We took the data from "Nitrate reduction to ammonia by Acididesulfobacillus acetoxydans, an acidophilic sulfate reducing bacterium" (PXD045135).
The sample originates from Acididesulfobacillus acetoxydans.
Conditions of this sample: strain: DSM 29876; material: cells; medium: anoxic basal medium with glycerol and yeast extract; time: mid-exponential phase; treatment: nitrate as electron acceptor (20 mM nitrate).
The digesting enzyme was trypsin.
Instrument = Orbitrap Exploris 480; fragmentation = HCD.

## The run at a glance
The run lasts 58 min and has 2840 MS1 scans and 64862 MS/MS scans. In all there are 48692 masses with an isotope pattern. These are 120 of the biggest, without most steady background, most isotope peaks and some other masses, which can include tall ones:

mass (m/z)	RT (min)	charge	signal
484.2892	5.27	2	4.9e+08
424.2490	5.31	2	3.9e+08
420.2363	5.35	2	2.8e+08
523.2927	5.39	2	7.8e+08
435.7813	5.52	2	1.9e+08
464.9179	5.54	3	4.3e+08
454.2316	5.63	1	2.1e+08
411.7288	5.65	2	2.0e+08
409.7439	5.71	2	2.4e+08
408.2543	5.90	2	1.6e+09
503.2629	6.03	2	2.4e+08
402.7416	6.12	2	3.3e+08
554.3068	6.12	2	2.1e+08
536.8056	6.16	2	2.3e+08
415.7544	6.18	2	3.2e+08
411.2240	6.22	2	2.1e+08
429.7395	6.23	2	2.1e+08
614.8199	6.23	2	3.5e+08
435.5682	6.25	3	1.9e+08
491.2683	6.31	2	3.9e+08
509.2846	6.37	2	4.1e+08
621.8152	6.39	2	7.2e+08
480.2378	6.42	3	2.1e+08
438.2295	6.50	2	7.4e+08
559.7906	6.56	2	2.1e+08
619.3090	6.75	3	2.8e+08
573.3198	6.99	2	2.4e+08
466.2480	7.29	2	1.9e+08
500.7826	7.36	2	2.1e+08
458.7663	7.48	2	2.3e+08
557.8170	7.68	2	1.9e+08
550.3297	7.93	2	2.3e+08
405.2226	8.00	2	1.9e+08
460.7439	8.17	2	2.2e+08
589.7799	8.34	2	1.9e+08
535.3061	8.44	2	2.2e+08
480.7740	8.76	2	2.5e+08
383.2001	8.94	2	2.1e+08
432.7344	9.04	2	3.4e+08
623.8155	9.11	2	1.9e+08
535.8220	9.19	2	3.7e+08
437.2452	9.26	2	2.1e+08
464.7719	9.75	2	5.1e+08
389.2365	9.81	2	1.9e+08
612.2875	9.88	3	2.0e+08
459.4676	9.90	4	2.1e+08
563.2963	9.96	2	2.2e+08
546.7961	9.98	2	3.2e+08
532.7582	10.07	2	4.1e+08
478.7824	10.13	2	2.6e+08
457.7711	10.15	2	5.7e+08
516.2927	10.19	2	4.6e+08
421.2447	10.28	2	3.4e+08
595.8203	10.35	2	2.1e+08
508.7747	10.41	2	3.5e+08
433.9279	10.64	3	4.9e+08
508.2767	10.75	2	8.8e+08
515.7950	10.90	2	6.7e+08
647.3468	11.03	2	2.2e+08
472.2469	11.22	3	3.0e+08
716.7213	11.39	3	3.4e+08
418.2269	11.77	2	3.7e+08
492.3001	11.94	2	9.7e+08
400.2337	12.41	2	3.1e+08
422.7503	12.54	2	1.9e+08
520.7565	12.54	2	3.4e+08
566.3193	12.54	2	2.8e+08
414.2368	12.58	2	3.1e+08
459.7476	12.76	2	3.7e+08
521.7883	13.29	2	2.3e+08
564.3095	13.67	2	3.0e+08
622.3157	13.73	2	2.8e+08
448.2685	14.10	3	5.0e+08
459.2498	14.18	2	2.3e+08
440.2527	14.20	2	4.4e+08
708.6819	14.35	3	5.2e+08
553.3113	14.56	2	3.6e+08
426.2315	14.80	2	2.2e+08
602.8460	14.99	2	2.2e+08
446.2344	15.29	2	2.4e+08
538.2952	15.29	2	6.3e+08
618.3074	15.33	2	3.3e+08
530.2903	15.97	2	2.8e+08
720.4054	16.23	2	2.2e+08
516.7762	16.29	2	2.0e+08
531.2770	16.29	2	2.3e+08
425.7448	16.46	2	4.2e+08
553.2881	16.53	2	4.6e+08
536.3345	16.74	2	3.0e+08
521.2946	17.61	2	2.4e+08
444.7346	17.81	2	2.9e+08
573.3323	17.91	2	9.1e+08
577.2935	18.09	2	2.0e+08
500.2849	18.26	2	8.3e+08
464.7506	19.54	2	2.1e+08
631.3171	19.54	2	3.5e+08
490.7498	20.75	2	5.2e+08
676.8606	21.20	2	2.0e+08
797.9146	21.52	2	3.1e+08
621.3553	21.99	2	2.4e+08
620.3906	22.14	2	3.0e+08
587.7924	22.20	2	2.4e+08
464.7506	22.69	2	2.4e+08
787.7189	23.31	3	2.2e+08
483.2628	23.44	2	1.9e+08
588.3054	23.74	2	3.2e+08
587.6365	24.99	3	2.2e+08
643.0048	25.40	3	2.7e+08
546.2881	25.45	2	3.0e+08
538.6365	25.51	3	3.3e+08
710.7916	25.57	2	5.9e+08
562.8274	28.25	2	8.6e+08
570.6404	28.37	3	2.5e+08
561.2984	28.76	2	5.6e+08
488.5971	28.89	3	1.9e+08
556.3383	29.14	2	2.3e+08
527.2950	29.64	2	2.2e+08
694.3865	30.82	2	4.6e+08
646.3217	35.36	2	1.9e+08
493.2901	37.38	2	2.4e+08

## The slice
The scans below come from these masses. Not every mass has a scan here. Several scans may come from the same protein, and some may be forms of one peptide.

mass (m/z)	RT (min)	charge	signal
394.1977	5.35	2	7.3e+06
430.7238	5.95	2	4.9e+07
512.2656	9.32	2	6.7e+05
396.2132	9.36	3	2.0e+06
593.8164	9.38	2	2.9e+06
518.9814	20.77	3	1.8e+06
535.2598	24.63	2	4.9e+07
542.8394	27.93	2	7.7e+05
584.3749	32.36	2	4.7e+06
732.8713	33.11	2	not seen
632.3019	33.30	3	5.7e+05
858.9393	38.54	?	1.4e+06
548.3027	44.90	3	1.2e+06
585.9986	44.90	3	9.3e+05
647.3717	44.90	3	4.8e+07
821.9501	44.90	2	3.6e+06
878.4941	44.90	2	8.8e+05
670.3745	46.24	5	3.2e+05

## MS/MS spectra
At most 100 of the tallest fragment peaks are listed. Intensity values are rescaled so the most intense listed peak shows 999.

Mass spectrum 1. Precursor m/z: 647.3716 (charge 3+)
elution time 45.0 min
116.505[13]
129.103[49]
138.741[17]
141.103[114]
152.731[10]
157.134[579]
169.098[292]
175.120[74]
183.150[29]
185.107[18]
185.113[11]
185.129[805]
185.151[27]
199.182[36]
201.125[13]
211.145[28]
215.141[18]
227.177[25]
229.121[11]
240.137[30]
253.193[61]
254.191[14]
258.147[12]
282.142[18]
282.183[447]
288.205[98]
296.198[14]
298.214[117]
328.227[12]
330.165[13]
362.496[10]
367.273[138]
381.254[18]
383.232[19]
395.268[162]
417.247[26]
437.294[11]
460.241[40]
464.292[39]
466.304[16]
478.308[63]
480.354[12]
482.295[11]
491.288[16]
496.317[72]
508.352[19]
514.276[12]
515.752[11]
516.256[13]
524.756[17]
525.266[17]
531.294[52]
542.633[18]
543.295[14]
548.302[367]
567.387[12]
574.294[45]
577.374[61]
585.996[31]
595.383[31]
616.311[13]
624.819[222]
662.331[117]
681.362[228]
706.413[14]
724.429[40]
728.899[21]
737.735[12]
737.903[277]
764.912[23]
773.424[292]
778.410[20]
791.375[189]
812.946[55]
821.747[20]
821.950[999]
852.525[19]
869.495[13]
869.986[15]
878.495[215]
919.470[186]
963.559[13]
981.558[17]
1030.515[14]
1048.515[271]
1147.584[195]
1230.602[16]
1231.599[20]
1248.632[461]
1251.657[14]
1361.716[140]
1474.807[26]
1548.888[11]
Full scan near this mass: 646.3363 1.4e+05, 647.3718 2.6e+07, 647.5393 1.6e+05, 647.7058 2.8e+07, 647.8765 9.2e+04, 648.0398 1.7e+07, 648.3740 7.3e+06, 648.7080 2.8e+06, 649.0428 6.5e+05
Plausible peptides:
1. ALLPALITVEKEMNELR | 0.99
Source protein: Electron transfer flavoprotein small subunit (DEACI_2541, A0A8S0WZA0)
Fragment matches:
internal PA-CO: 141.103
a2: 157.134
internal PA: 169.098
y1: 175.120
internal LP-CO: 183.150
b2: 185.129
internal LL-CO: 199.182
internal TV: 201.125
internal LP: 211.145
internal IT: 215.141
internal LL: 227.177
internal VE: 229.121
internal EK-H2O: 240.137
internal EK: 258.147
internal LPA: 282.183
y2: 288.205
b3: 298.214
internal LIT: 328.227
a4: 367.273
b4: 395.268
y3: 417.247
y7^2: 460.241
b5: 466.304
internal PALIT: 496.317
y8-H2O^2: 515.752
y8-H2O^2 iso1: 516.256
y8^2: 524.756
y4: 531.294
y14^3: 548.302
y9^2: 574.294
y15^3: 585.996
internal PALITV: 595.383
y10-NH3^2: 616.311
y10^2: 624.819
y5: 662.331
y11^2: 681.362
y12-H2O^2: 728.899
y12^2: 737.903
y13-NH3^2: 764.912
y13^2: 773.424
y6: 791.375
y14-H2O^2: 812.946
y14^2: 821.950
y15-H2O^2: 869.495
y15-NH3^2: 869.986
y15^2: 878.495
y7: 919.470
y8: 1048.515
y9: 1147.584
y10-NH3: 1231.599
y10: 1248.632
y11: 1361.716
y12: 1474.807

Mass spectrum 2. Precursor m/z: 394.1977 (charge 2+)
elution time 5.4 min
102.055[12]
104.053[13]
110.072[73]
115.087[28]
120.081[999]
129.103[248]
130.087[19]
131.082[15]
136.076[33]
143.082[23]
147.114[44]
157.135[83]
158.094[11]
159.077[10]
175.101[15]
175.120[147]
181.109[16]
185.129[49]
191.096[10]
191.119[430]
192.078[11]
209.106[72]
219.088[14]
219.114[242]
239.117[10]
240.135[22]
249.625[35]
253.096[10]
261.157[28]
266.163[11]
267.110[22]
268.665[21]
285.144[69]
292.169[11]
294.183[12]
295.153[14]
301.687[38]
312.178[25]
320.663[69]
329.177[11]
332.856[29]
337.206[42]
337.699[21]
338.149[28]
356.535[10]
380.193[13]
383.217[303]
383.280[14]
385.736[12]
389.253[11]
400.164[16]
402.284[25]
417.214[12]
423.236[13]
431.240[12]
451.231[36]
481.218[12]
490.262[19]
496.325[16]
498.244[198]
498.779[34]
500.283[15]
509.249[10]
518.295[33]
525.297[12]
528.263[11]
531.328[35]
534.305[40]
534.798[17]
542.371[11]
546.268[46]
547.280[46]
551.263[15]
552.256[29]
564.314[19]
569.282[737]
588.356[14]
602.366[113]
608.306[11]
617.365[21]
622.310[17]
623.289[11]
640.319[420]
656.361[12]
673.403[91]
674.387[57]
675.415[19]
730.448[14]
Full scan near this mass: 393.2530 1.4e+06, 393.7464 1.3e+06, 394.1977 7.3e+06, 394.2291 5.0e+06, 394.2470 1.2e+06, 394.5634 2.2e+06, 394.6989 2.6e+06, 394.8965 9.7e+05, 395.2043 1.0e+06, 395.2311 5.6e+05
Plausible peptides:
1. FAADAHR | 0.99
Source protein: GTP diphosphokinase (DEACI_2374, A0A8S0XXG4)
Fragment matches:
imm(H): 110.072
internal AA-CO: 115.087
imm(F): 120.081
internal AA: 143.082
y1-NH3: 158.094
y1: 175.120
internal AH-CO: 181.109
a2: 191.119
internal AH: 209.106
b2: 219.114
y4^2: 249.625
y5^2: 285.144
y2-NH3: 295.153
y2: 312.178
y6^2: 320.663
y3: 383.217
y4-NH3: 481.218
y4: 498.244
y5-NH3: 552.256
y5: 569.282
y6-H2O: 622.310
y6-NH3: 623.289
y6: 640.319
Probable second peptide in the scan: IAHEIVEKNK/3 at m/z 394.23, with y1 147.114, b2 185.129, y2 261.157, y3 389.253, b4 451.231, y4 518.295, b5 564.314, y5 617.365, y6 730.448

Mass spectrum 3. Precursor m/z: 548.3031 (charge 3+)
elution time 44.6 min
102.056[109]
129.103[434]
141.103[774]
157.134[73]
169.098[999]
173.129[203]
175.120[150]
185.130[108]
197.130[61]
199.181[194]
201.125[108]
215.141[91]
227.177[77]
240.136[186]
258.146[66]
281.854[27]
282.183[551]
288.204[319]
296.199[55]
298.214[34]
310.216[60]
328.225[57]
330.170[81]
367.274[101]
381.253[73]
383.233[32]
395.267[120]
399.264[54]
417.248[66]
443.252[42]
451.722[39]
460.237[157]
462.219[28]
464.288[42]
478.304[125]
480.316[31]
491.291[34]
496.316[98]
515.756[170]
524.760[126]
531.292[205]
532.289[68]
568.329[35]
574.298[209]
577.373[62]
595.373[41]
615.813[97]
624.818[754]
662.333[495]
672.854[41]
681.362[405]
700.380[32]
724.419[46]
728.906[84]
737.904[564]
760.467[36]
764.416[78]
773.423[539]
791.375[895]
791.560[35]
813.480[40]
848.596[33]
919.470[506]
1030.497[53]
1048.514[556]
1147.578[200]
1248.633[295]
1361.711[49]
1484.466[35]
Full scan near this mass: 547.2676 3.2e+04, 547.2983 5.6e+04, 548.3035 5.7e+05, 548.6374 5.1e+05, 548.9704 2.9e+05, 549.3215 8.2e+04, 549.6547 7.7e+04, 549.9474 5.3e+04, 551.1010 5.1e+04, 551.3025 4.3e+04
Compared with scan 1, this peptide measures about 297.21 Da lighter. The two peak together, so the shorter may have broken off the longer in the ion source. Recurring here: scan 1's y9, y9^2, y10, y10^2, y11, y11^2, y12^2 and y13^2. Moved by the same mass: scan 1's b5 to 169.098 (b2 here).
Plausible peptides:
1. PALITVEKEMNELR | 0.99
Source protein: Electron transfer flavoprotein small subunit (DEACI_2541, A0A8S0WZA0)
Fragment matches:
imm(E): 102.056
a2: 141.103
internal AL-CO: 157.134
b2: 169.098
internal TV-CO: 173.129
y1: 175.120
internal AL: 185.130
internal IT-H2O: 197.130
internal LI-CO: 199.181
internal TV: 201.125
internal IT: 215.141
internal LI: 227.177
internal EK-H2O: 240.136
internal EK: 258.146
b3: 282.183
y2: 288.204
internal ALI: 298.214
internal LIT-H2O: 310.216
internal LIT: 328.225
internal TVE: 330.170
a4: 367.274
b4: 395.267
internal ALIT: 399.264
y3: 417.248
internal ITVE: 443.252
y7-NH3^2: 451.722
y7^2: 460.237
b5-H2O: 478.304
b9^2: 491.291
b5: 496.316
y8-H2O^2: 515.756
y8^2: 524.760
y4: 531.292
y9^2: 574.298
b6-H2O: 577.373
y10-H2O^2: 615.813
y10^2: 624.818
y5: 662.333
y11-NH3^2: 672.854
y11^2: 681.362
b7: 724.419
y12-H2O^2: 728.906
y12^2: 737.904
y13-H2O^2: 764.416
y13^2: 773.423
y6: 791.375
y7: 919.470
y8-H2O: 1030.497
y8: 1048.514
y9: 1147.578
y10: 1248.633
y11: 1361.711

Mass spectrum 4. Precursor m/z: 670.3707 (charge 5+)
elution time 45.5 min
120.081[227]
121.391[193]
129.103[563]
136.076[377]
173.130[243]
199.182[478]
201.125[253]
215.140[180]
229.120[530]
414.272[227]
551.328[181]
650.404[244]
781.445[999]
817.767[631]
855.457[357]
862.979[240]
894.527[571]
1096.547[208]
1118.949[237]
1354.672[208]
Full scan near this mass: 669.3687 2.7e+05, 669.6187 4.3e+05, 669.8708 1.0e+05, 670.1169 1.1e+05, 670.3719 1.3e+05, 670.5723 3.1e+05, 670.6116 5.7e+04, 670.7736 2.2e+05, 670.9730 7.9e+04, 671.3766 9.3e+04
Plausible peptides:
1. IDATTDPKGAVANLVEKVFQENIIMVHPAVK | 0.60
Source protein: Electron transfer flavoprotein small subunit (DEACI_2541, A0A8S0WZA0), if the peptide is right
Fragment matches:
imm(F): 120.081
y1-H2O: 129.103
a2: 201.125
b2: 229.120
y4: 414.272
y5: 551.328
y6: 650.404
y7: 781.445
y8: 894.527

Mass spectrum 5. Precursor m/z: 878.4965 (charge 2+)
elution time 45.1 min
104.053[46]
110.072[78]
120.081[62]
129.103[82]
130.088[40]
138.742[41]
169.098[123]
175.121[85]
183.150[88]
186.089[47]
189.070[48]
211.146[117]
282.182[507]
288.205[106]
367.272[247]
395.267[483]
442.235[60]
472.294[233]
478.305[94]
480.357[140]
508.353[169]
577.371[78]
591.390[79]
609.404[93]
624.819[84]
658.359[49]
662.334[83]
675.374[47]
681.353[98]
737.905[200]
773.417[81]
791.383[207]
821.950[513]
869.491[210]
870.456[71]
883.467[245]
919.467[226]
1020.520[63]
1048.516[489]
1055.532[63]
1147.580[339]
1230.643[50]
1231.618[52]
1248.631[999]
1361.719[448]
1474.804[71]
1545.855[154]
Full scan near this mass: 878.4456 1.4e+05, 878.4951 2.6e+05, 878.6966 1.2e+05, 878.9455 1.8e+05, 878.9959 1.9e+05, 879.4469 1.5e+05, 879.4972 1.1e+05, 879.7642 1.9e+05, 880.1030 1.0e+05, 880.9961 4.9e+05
Compared with scan 3, this peptide measures about 113.09 Da heavier. The two peak together, so the shorter may have broken off the longer in the ion source. The peaks in common include scan 3's y8, y9, y10, y10^2, y11, y11^2, y12^2 and y13^2. Moved by the same mass: scan 3's b2 to 282.182 (b3 here), b3 to 395.267 (b4 here), b4 to 508.353 (b5 here), b5 to 609.404 (b6 here).
Plausible peptides:
1. LPALITVEKEMNELR | 0.99
Source protein: Electron transfer flavoprotein small subunit (DEACI_2541, A0A8S0WZA0)
Fragment matches:
imm(M): 104.053
internal PA: 169.098
y1: 175.121
a2: 183.150
b2: 211.146
b3: 282.182
y2: 288.205
a4: 367.272
b4: 395.267
a5: 480.357
b5: 508.353
b6-H2O: 591.390
b6: 609.404
y10^2: 624.819
y5: 662.334
y11^2: 681.353
y12^2: 737.905
y13^2: 773.417
y6: 791.383
y14^2: 821.950
precursor-H2O^2: 869.491
y7: 919.467
y8: 1048.516
y9: 1147.580
y10-NH3: 1231.618
y10: 1248.631
y11: 1361.719
y12: 1474.804
y13: 1545.855

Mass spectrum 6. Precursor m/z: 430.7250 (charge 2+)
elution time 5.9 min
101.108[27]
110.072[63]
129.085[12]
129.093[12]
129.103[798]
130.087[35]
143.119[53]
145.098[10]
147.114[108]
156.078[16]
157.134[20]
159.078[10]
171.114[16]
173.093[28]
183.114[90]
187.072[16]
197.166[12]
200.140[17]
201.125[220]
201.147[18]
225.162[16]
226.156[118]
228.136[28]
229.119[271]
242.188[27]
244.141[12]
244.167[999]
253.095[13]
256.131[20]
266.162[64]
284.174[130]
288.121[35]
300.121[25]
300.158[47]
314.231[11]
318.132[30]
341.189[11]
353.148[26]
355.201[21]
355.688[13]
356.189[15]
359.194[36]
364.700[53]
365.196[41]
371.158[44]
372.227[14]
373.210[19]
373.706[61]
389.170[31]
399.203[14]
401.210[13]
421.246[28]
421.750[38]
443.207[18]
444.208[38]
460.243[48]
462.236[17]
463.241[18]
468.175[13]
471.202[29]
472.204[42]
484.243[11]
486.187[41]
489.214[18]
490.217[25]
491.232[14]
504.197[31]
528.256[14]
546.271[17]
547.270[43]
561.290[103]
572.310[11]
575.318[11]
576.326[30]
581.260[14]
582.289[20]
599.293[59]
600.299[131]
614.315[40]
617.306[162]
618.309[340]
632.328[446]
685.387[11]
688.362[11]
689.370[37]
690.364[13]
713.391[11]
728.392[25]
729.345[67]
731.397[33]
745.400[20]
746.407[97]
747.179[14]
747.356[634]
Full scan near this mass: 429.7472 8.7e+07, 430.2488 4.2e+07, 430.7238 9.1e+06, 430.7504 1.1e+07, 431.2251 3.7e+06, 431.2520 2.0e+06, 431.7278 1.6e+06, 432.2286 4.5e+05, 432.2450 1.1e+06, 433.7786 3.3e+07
Plausible peptides:
1. IDATTDPK | 0.99
Source protein: Electron transfer flavoprotein small subunit (DEACI_2541, A0A8S0WZA0)
Fragment matches:
imm(K): 101.108
y1-H2O: 129.103
y1-NH3: 130.087
internal AT-CO: 145.098
y1: 147.114
internal DA-CO: 159.078
internal AT: 173.093
internal DA: 187.072
a2: 201.125
y2-H2O: 226.156
b2: 229.119
y2: 244.167
internal DAT: 288.121
internal TTD-H2O: 300.121
b3: 300.158
internal TTD: 318.132
y3: 359.194
a4: 373.210
internal DATT: 389.170
b4: 401.210
y4: 460.243
b5-H2O: 484.243
y5: 561.290
y6-H2O: 614.315
y6: 632.328
y7-H2O: 729.345
y7: 747.356
Probable second peptide in the scan: LKAFDHK/2 at m/z 429.75, with b2 242.188, y2 284.174, y3 399.203, y4 546.271, b5 575.318, y5 617.306, y6 745.400

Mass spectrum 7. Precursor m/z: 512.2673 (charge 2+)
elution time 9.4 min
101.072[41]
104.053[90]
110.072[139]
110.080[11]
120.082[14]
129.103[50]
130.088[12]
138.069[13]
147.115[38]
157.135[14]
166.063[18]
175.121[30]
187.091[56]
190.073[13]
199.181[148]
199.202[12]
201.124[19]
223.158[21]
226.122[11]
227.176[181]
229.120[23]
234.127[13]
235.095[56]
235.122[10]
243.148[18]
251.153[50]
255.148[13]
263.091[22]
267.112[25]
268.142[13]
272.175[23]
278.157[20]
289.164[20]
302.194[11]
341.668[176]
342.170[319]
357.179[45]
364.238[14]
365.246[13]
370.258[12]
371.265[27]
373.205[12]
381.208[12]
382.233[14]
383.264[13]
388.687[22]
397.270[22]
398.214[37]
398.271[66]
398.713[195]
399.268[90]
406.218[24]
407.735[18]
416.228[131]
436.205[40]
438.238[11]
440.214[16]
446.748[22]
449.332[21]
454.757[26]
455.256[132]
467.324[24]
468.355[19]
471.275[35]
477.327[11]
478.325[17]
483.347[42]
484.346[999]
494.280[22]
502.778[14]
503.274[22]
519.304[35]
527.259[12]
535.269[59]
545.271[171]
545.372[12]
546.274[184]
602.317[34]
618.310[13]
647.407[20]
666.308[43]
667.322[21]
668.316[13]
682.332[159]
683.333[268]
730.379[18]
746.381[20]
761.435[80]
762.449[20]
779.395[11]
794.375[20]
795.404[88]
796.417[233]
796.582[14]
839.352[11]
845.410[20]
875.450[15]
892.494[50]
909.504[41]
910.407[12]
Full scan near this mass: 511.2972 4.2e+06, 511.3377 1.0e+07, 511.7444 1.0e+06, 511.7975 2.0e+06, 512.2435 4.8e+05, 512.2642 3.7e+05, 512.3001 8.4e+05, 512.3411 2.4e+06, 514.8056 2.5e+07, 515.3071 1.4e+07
Plausible peptides: none found

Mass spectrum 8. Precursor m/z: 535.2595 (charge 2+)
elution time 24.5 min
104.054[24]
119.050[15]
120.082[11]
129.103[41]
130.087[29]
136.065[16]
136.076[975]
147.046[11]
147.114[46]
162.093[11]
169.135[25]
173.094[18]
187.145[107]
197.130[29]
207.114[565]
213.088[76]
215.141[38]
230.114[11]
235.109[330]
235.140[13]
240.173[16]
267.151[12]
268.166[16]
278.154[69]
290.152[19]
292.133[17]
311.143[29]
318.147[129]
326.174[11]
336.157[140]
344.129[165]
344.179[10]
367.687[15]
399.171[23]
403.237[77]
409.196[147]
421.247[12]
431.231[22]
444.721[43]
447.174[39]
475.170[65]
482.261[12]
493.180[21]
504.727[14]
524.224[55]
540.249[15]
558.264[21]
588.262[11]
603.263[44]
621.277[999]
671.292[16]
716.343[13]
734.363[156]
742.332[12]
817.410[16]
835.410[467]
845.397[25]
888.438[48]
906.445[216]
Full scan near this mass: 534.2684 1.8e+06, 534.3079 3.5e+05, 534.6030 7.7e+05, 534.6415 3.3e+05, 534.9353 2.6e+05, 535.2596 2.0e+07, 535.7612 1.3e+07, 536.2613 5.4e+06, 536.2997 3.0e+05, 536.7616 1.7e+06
Plausible peptides:
1. YATLPDMMK | 0.99
Source protein: Electron transfer flavoprotein small subunit (DEACI_2541, A0A8S0WZA0)
Fragment matches:
imm(M): 104.054
y1-H2O: 129.103
y1-NH3: 130.087
imm(Y): 136.076
y1: 147.114
internal AT: 173.094
internal TL-CO: 187.145
internal TL-H2O: 197.130
a2: 207.114
internal PD: 213.088
internal TL: 215.141
b2: 235.109
y2: 278.154
y5^2: 311.143
b3-H2O: 318.147
internal LPD: 326.174
b3: 336.157
internal PDM: 344.129
y6^2: 367.687
y3: 409.196
b4-H2O: 431.231
y8-H2O^2: 444.721
internal PDMM: 475.170
y4: 524.224
y5-H2O: 603.263
y5: 621.277
y6: 734.363
y7: 835.410
y8-H2O: 888.438
y8: 906.445

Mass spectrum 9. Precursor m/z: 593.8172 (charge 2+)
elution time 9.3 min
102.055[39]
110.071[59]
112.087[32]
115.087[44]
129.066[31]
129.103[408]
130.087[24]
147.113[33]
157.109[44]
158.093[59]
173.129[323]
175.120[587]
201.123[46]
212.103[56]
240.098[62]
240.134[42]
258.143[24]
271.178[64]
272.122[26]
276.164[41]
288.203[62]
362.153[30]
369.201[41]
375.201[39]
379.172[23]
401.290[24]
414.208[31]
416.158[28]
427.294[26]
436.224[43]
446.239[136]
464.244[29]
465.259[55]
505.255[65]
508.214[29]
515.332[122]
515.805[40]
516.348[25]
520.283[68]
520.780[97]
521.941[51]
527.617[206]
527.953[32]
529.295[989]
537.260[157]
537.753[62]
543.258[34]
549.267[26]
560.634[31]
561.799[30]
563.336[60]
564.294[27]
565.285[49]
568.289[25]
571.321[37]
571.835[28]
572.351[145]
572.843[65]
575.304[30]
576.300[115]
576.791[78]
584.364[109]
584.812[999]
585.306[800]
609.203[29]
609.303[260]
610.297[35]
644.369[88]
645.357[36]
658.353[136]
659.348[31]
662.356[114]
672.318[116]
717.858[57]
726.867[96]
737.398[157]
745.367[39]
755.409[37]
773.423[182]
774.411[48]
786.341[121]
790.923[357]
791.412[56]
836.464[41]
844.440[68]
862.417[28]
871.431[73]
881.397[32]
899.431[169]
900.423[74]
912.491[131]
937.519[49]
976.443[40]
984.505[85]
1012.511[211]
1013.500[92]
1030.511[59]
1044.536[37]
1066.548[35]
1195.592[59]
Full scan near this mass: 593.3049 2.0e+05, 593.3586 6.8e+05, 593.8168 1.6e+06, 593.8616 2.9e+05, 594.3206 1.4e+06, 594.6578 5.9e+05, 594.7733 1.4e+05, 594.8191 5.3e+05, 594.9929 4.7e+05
Plausible peptides:
1. EQREENILR | 0.99
Source protein: GTP diphosphokinase (DEACI_2374, A0A8S0XXG4)
Fragment matches:
a1: 102.055
imm(R-NH3): 112.087
y1-H2O: 157.109
y1-NH3: 158.093
y1: 175.120
b2-H2O: 240.098
y2-NH3: 271.178
y2: 288.203
y3: 401.290
b3: 414.208
y7^2: 465.259
y4: 515.332
y8-H2O^2: 520.283
y8-NH3^2: 520.780
y8^2: 529.295
b4: 543.258
precursor-H2O^2: 584.812
precursor-NH3^2: 585.306
y5: 644.369
y6-H2O: 755.409
y6: 773.423
b6: 786.341
a7: 871.431
b7-H2O: 881.397
b7: 899.431
y7-NH3: 912.491
b8: 1012.511
Probable second peptide in the scan: TVKEKEETVKYAAER/3 at m/z 594.32, with b2 201.123, y3 375.201, y4 446.239, y5 609.303, y6 737.398, y7 836.464, b7 844.440, y8 937.519

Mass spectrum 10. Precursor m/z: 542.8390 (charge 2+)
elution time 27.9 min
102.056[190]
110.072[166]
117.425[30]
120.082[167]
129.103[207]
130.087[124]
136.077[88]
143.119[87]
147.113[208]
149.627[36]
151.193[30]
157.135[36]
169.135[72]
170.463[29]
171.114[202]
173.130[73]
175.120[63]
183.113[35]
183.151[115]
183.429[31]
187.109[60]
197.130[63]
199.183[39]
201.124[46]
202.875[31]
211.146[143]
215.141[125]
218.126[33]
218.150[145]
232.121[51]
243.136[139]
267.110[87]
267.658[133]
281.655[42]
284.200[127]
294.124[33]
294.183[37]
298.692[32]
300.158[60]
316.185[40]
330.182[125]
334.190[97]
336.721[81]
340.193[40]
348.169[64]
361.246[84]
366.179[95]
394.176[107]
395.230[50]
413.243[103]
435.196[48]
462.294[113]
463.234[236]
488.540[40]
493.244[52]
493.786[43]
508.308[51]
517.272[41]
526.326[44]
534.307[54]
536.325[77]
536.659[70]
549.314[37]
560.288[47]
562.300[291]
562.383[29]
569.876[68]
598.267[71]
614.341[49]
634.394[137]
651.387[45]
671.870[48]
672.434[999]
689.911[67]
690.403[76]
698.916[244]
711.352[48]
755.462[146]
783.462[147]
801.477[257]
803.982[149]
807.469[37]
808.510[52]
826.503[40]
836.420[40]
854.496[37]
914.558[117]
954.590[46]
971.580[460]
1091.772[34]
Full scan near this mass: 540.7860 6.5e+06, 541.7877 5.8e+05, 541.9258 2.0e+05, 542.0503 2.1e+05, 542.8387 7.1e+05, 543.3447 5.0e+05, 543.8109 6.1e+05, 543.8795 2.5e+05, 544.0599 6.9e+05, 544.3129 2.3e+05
Plausible peptides:
1. LGLEPLTTLK | 0.99
Source protein: GTP diphosphokinase (DEACI_2374, A0A8S0XXG4)
Fragment matches:
imm(E): 102.056
y1-H2O: 129.103
y1-NH3: 130.087
a2: 143.119
y1: 147.113
b2: 171.114
b3: 284.200
internal GLE: 300.158
y6^2: 336.721
y3: 361.246
b4-H2O: 395.230
b4: 413.243
y4: 462.294
internal PLTTL: 526.326
y6: 672.434
y7-H2O: 783.462
y7: 801.477
b8-H2O: 807.469
y8: 914.558
y9: 971.580

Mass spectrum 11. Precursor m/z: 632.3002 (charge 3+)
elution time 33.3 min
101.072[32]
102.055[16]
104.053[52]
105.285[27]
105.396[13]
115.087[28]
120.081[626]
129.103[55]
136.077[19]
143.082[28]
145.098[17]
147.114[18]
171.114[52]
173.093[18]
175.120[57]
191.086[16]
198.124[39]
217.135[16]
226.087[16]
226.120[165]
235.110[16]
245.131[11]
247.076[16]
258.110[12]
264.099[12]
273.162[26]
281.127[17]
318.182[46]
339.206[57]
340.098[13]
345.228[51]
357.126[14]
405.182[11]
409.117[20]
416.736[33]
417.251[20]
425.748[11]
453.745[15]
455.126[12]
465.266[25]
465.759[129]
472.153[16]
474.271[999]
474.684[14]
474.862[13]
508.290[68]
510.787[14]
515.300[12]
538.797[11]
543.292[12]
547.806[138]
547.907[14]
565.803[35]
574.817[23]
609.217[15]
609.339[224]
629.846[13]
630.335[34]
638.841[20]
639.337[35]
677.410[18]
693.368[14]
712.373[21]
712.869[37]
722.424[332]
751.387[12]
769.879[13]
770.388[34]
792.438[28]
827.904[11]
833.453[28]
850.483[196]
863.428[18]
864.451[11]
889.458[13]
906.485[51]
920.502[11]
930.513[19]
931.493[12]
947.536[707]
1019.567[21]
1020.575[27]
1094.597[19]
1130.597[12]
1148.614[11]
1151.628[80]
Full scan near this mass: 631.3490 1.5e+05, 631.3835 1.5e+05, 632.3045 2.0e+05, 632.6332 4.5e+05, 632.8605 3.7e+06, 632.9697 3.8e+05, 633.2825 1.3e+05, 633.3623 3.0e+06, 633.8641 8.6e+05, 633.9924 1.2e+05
Plausible peptides: no confident match
Part of the spectrum fits: LGFPQLTYGIR/2 at m/z 632.86, with b2 171.114, y1 175.120, b3 318.182, y4 508.290, b5 543.292, y5 609.339, y6 722.424, y7 850.483, y8 947.536, y9 1094.597, y10 1151.628

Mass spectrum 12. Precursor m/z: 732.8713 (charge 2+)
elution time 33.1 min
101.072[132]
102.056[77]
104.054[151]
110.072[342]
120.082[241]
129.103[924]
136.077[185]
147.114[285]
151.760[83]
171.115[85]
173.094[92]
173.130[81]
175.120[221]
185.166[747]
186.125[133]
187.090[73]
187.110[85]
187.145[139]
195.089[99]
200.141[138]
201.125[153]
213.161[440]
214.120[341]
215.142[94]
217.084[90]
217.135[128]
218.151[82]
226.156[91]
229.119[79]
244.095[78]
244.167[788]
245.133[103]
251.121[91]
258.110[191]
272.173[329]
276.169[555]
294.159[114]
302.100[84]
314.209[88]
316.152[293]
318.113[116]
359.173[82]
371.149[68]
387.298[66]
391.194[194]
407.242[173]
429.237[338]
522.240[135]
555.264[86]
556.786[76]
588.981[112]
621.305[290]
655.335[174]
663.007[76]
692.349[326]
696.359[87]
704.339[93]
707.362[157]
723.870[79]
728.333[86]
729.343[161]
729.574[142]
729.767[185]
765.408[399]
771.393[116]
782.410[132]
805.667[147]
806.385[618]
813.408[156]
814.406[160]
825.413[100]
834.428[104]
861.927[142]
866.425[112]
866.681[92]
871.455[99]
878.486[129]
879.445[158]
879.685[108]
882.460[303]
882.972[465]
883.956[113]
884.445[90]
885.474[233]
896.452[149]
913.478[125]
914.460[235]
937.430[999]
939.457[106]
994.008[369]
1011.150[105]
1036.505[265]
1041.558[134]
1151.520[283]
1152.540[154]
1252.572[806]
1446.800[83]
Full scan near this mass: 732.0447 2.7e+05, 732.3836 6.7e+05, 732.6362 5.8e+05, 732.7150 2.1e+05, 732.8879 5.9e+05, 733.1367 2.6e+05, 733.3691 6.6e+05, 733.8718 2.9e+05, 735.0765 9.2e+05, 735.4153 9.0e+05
Plausible peptides:
1. LVTDVMNAVMDTR | 0.99
Source protein: GTP diphosphokinase (DEACI_2374, A0A8S0XXG4)
Fragment matches:
imm(M): 104.054
y1: 175.120
a2: 185.166
b2: 213.161
y2: 276.169
b3: 314.209
internal VTD: 316.152
y3: 391.194
b4: 429.237
y4: 522.240
y5: 621.305
y6: 692.349
precursor-H2O^2: 723.870
y7: 806.385
y8: 937.430
y9: 1036.505
y10: 1151.520
y11: 1252.572

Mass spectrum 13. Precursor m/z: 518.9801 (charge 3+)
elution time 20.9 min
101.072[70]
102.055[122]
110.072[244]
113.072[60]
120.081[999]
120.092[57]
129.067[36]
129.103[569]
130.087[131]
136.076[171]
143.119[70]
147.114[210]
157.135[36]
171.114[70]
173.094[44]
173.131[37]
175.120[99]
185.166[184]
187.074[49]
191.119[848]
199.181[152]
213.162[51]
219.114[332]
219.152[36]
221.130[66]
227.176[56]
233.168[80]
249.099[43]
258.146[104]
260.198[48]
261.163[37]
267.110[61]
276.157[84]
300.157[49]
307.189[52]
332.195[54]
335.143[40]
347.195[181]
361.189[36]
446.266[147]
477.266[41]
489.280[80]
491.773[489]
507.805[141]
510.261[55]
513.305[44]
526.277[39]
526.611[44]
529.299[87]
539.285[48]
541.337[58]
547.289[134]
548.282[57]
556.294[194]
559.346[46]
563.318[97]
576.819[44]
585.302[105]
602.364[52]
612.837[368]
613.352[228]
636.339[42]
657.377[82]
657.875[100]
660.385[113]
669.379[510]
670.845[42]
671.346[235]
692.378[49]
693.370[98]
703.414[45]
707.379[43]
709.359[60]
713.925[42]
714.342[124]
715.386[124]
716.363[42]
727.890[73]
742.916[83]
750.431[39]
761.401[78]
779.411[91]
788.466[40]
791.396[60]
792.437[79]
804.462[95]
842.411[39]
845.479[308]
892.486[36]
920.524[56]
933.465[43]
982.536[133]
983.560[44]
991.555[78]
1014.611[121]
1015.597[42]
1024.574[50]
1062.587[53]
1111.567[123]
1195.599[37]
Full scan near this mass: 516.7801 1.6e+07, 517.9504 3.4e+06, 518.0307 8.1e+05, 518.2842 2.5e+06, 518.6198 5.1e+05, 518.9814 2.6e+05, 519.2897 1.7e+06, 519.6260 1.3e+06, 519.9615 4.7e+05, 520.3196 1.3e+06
Plausible peptides:
1. KLGLEPLTTLKADR | 0.90
Source protein: GTP diphosphokinase (DEACI_2374, A0A8S0XXG4)
Fragment matches:
imm(E): 102.055
y1: 175.120
y3: 361.189
y4: 489.280
y9^2: 507.805
precursor-NH3^3: 513.305
b5: 541.337
y10-H2O^2: 563.318
y5: 602.364
y12^2: 657.377
y12^2 iso1: 657.875
y6: 703.414
y13^2: 713.925
y7: 804.462
y9: 1014.611
Probable second peptide in the scan: AFLIEHGQTIVAEK/3 at m/z 519.29, with y1 147.114, b2 219.114, y2 276.157, y3 347.195, y4 446.266, y5 559.346, y8 845.479, y9 982.536

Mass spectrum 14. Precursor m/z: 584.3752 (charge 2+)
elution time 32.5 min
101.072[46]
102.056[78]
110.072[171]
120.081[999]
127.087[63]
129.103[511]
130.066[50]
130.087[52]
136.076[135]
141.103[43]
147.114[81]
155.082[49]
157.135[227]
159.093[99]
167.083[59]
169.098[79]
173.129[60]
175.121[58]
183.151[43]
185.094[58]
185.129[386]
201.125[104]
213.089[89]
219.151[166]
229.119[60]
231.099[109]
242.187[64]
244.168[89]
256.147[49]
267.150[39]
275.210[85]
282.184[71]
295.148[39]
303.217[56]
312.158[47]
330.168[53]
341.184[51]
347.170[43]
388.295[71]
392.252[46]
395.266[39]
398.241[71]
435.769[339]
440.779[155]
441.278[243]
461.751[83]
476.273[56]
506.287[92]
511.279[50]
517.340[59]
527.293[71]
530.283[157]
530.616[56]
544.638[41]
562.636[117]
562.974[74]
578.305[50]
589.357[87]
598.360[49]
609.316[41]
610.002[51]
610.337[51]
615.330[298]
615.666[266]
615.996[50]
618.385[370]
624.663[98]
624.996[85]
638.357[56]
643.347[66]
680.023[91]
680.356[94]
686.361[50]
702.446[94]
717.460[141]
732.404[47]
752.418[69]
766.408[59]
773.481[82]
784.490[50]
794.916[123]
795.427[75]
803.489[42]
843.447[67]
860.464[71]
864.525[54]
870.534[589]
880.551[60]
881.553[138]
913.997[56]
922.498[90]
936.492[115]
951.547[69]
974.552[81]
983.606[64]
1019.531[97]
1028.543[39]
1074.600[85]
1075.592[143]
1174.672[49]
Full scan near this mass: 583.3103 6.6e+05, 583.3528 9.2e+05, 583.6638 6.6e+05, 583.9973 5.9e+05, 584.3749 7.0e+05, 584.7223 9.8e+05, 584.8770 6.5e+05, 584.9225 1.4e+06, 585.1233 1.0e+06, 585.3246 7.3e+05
Relative to scan 1, this peptide measures about 772.36 Da lighter. Shared peaks include that scan's b2 and b4. Shifted by that mass, divided by the ion's charge: scan 1's y7 to 147.114 (y1 here), y10 to 476.273 (y4 here), y11 to 589.357 (y5 here), y12 to 702.446 (y6 here), y14^2 to 435.769 (y8^2 here).
Plausible peptides:
1. ALLPALITVEK | 0.99
Source protein: Electron transfer flavoprotein small subunit (DEACI_2541, A0A8S0WZA0)
Fragment matches:
imm(E): 102.056
y1-H2O: 129.103
y1-NH3: 130.087
y1: 147.114
a2: 157.135
b2: 185.129
b4: 395.266
y8^2: 435.769
y4: 476.273
y5: 589.357
y6: 702.446
y7: 773.481
y8: 870.534

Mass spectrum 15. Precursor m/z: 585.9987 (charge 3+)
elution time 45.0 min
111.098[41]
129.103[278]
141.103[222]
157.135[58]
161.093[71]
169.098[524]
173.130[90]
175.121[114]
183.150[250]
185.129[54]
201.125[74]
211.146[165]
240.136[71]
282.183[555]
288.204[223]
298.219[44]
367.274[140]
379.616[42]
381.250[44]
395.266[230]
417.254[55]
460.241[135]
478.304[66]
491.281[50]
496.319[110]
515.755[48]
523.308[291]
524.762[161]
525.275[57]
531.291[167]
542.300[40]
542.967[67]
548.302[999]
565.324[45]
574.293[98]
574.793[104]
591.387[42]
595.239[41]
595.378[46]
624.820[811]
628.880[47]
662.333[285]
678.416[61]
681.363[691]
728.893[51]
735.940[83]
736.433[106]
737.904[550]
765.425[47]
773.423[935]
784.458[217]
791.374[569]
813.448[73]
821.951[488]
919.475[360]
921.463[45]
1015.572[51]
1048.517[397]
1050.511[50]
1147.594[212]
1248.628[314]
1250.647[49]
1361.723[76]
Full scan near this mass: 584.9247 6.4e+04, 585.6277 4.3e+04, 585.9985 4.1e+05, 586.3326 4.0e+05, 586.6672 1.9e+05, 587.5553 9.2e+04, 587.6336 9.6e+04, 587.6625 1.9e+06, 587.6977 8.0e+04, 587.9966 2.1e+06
Same neutral mass as scan 5, at another charge and at about the same time. Shared peaks include scan 5's y9, y10, y10^2, y11, y11^2, y12^2, y13^2 and y14^2.
Plausible peptides:
1. LPALITVEKEMNELR | 0.99
Source protein: Electron transfer flavoprotein small subunit (DEACI_2541, A0A8S0WZA0)
Fragment matches:
internal PA-CO: 141.103
internal AL-CO: 157.135
internal PA: 169.098
internal TV-CO: 173.130
y1: 175.121
a2: 183.150
internal AL: 185.129
internal TV: 201.125
b2: 211.146
b3: 282.183
y2: 288.204
a4: 367.274
b4: 395.266
y3: 417.254
y7^2: 460.241
internal PALIT: 496.319
y8-H2O^2: 515.755
y8^2: 524.762
y4: 531.291
y14^3: 548.302
y9^2: 574.293
y9^2 iso1: 574.793
b6-H2O: 591.387
y10^2: 624.820
y5: 662.333
y11^2: 681.363
y12-H2O^2: 728.893
y12^2: 737.904
y13^2: 773.423
y6: 791.374
y14-NH3^2: 813.448
y14^2: 821.951
y7: 919.475
y8: 1048.517
y9: 1147.594
y10: 1248.628
y11: 1361.723

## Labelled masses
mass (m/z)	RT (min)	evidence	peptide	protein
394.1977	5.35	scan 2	FAADAHR	GTP diphosphokinase (A0A8S0XXG4)
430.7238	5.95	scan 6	IDATTDPK	Electron transfer flavoprotein small subunit (A0A8S0WZA0)
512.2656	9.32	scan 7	unknown	-
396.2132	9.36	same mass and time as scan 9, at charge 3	EQREENILR	GTP diphosphokinase (A0A8S0XXG4)
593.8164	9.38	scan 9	EQREENILR	GTP diphosphokinase (A0A8S0XXG4)
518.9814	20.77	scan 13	KLGLEPLTTLKADR	GTP diphosphokinase (A0A8S0XXG4)
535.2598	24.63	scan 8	YATLPDMMK	Electron transfer flavoprotein small subunit (A0A8S0WZA0)
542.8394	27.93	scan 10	LGLEPLTTLK	GTP diphosphokinase (A0A8S0XXG4)
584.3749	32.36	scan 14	ALLPALITVEK	Electron transfer flavoprotein small subunit (A0A8S0WZA0)
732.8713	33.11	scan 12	LVTDVMNAVMDTR	GTP diphosphokinase (A0A8S0XXG4)
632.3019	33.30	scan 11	unknown	-
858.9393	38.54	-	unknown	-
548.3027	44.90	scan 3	PALITVEKEMNELR	Electron transfer flavoprotein small subunit (A0A8S0WZA0)
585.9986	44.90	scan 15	LPALITVEKEMNELR	Electron transfer flavoprotein small subunit (A0A8S0WZA0)
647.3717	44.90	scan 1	ALLPALITVEKEMNELR	Electron transfer flavoprotein small subunit (A0A8S0WZA0)
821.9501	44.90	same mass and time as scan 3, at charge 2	PALITVEKEMNELR	Electron transfer flavoprotein small subunit (A0A8S0WZA0)
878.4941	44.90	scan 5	LPALITVEKEMNELR	Electron transfer flavoprotein small subunit (A0A8S0WZA0)
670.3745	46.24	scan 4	IDATTDPKGAVANLVEKVFQENIIMVHPAVK (uncertain)	Electron transfer flavoprotein small subunit (A0A8S0WZA0), if the peptide is right

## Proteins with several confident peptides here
- Scans 1, 3, 5, 6, 8, 14 and 15: 6 peptides of Electron transfer flavoprotein small subunit (DEACI_2541, A0A8S0WZA0). These scans cover residues 173-198 and 243-250 of its 277 residues. Scan 4 may belong here too.
- Scans 2, 9, 10, 12 and 13: 5 peptides of GTP diphosphokinase (DEACI_2374, A0A8S0XXG4). These scans cover residues 28-34, 477-485, 496-509 and 657-669 of its 722 residues.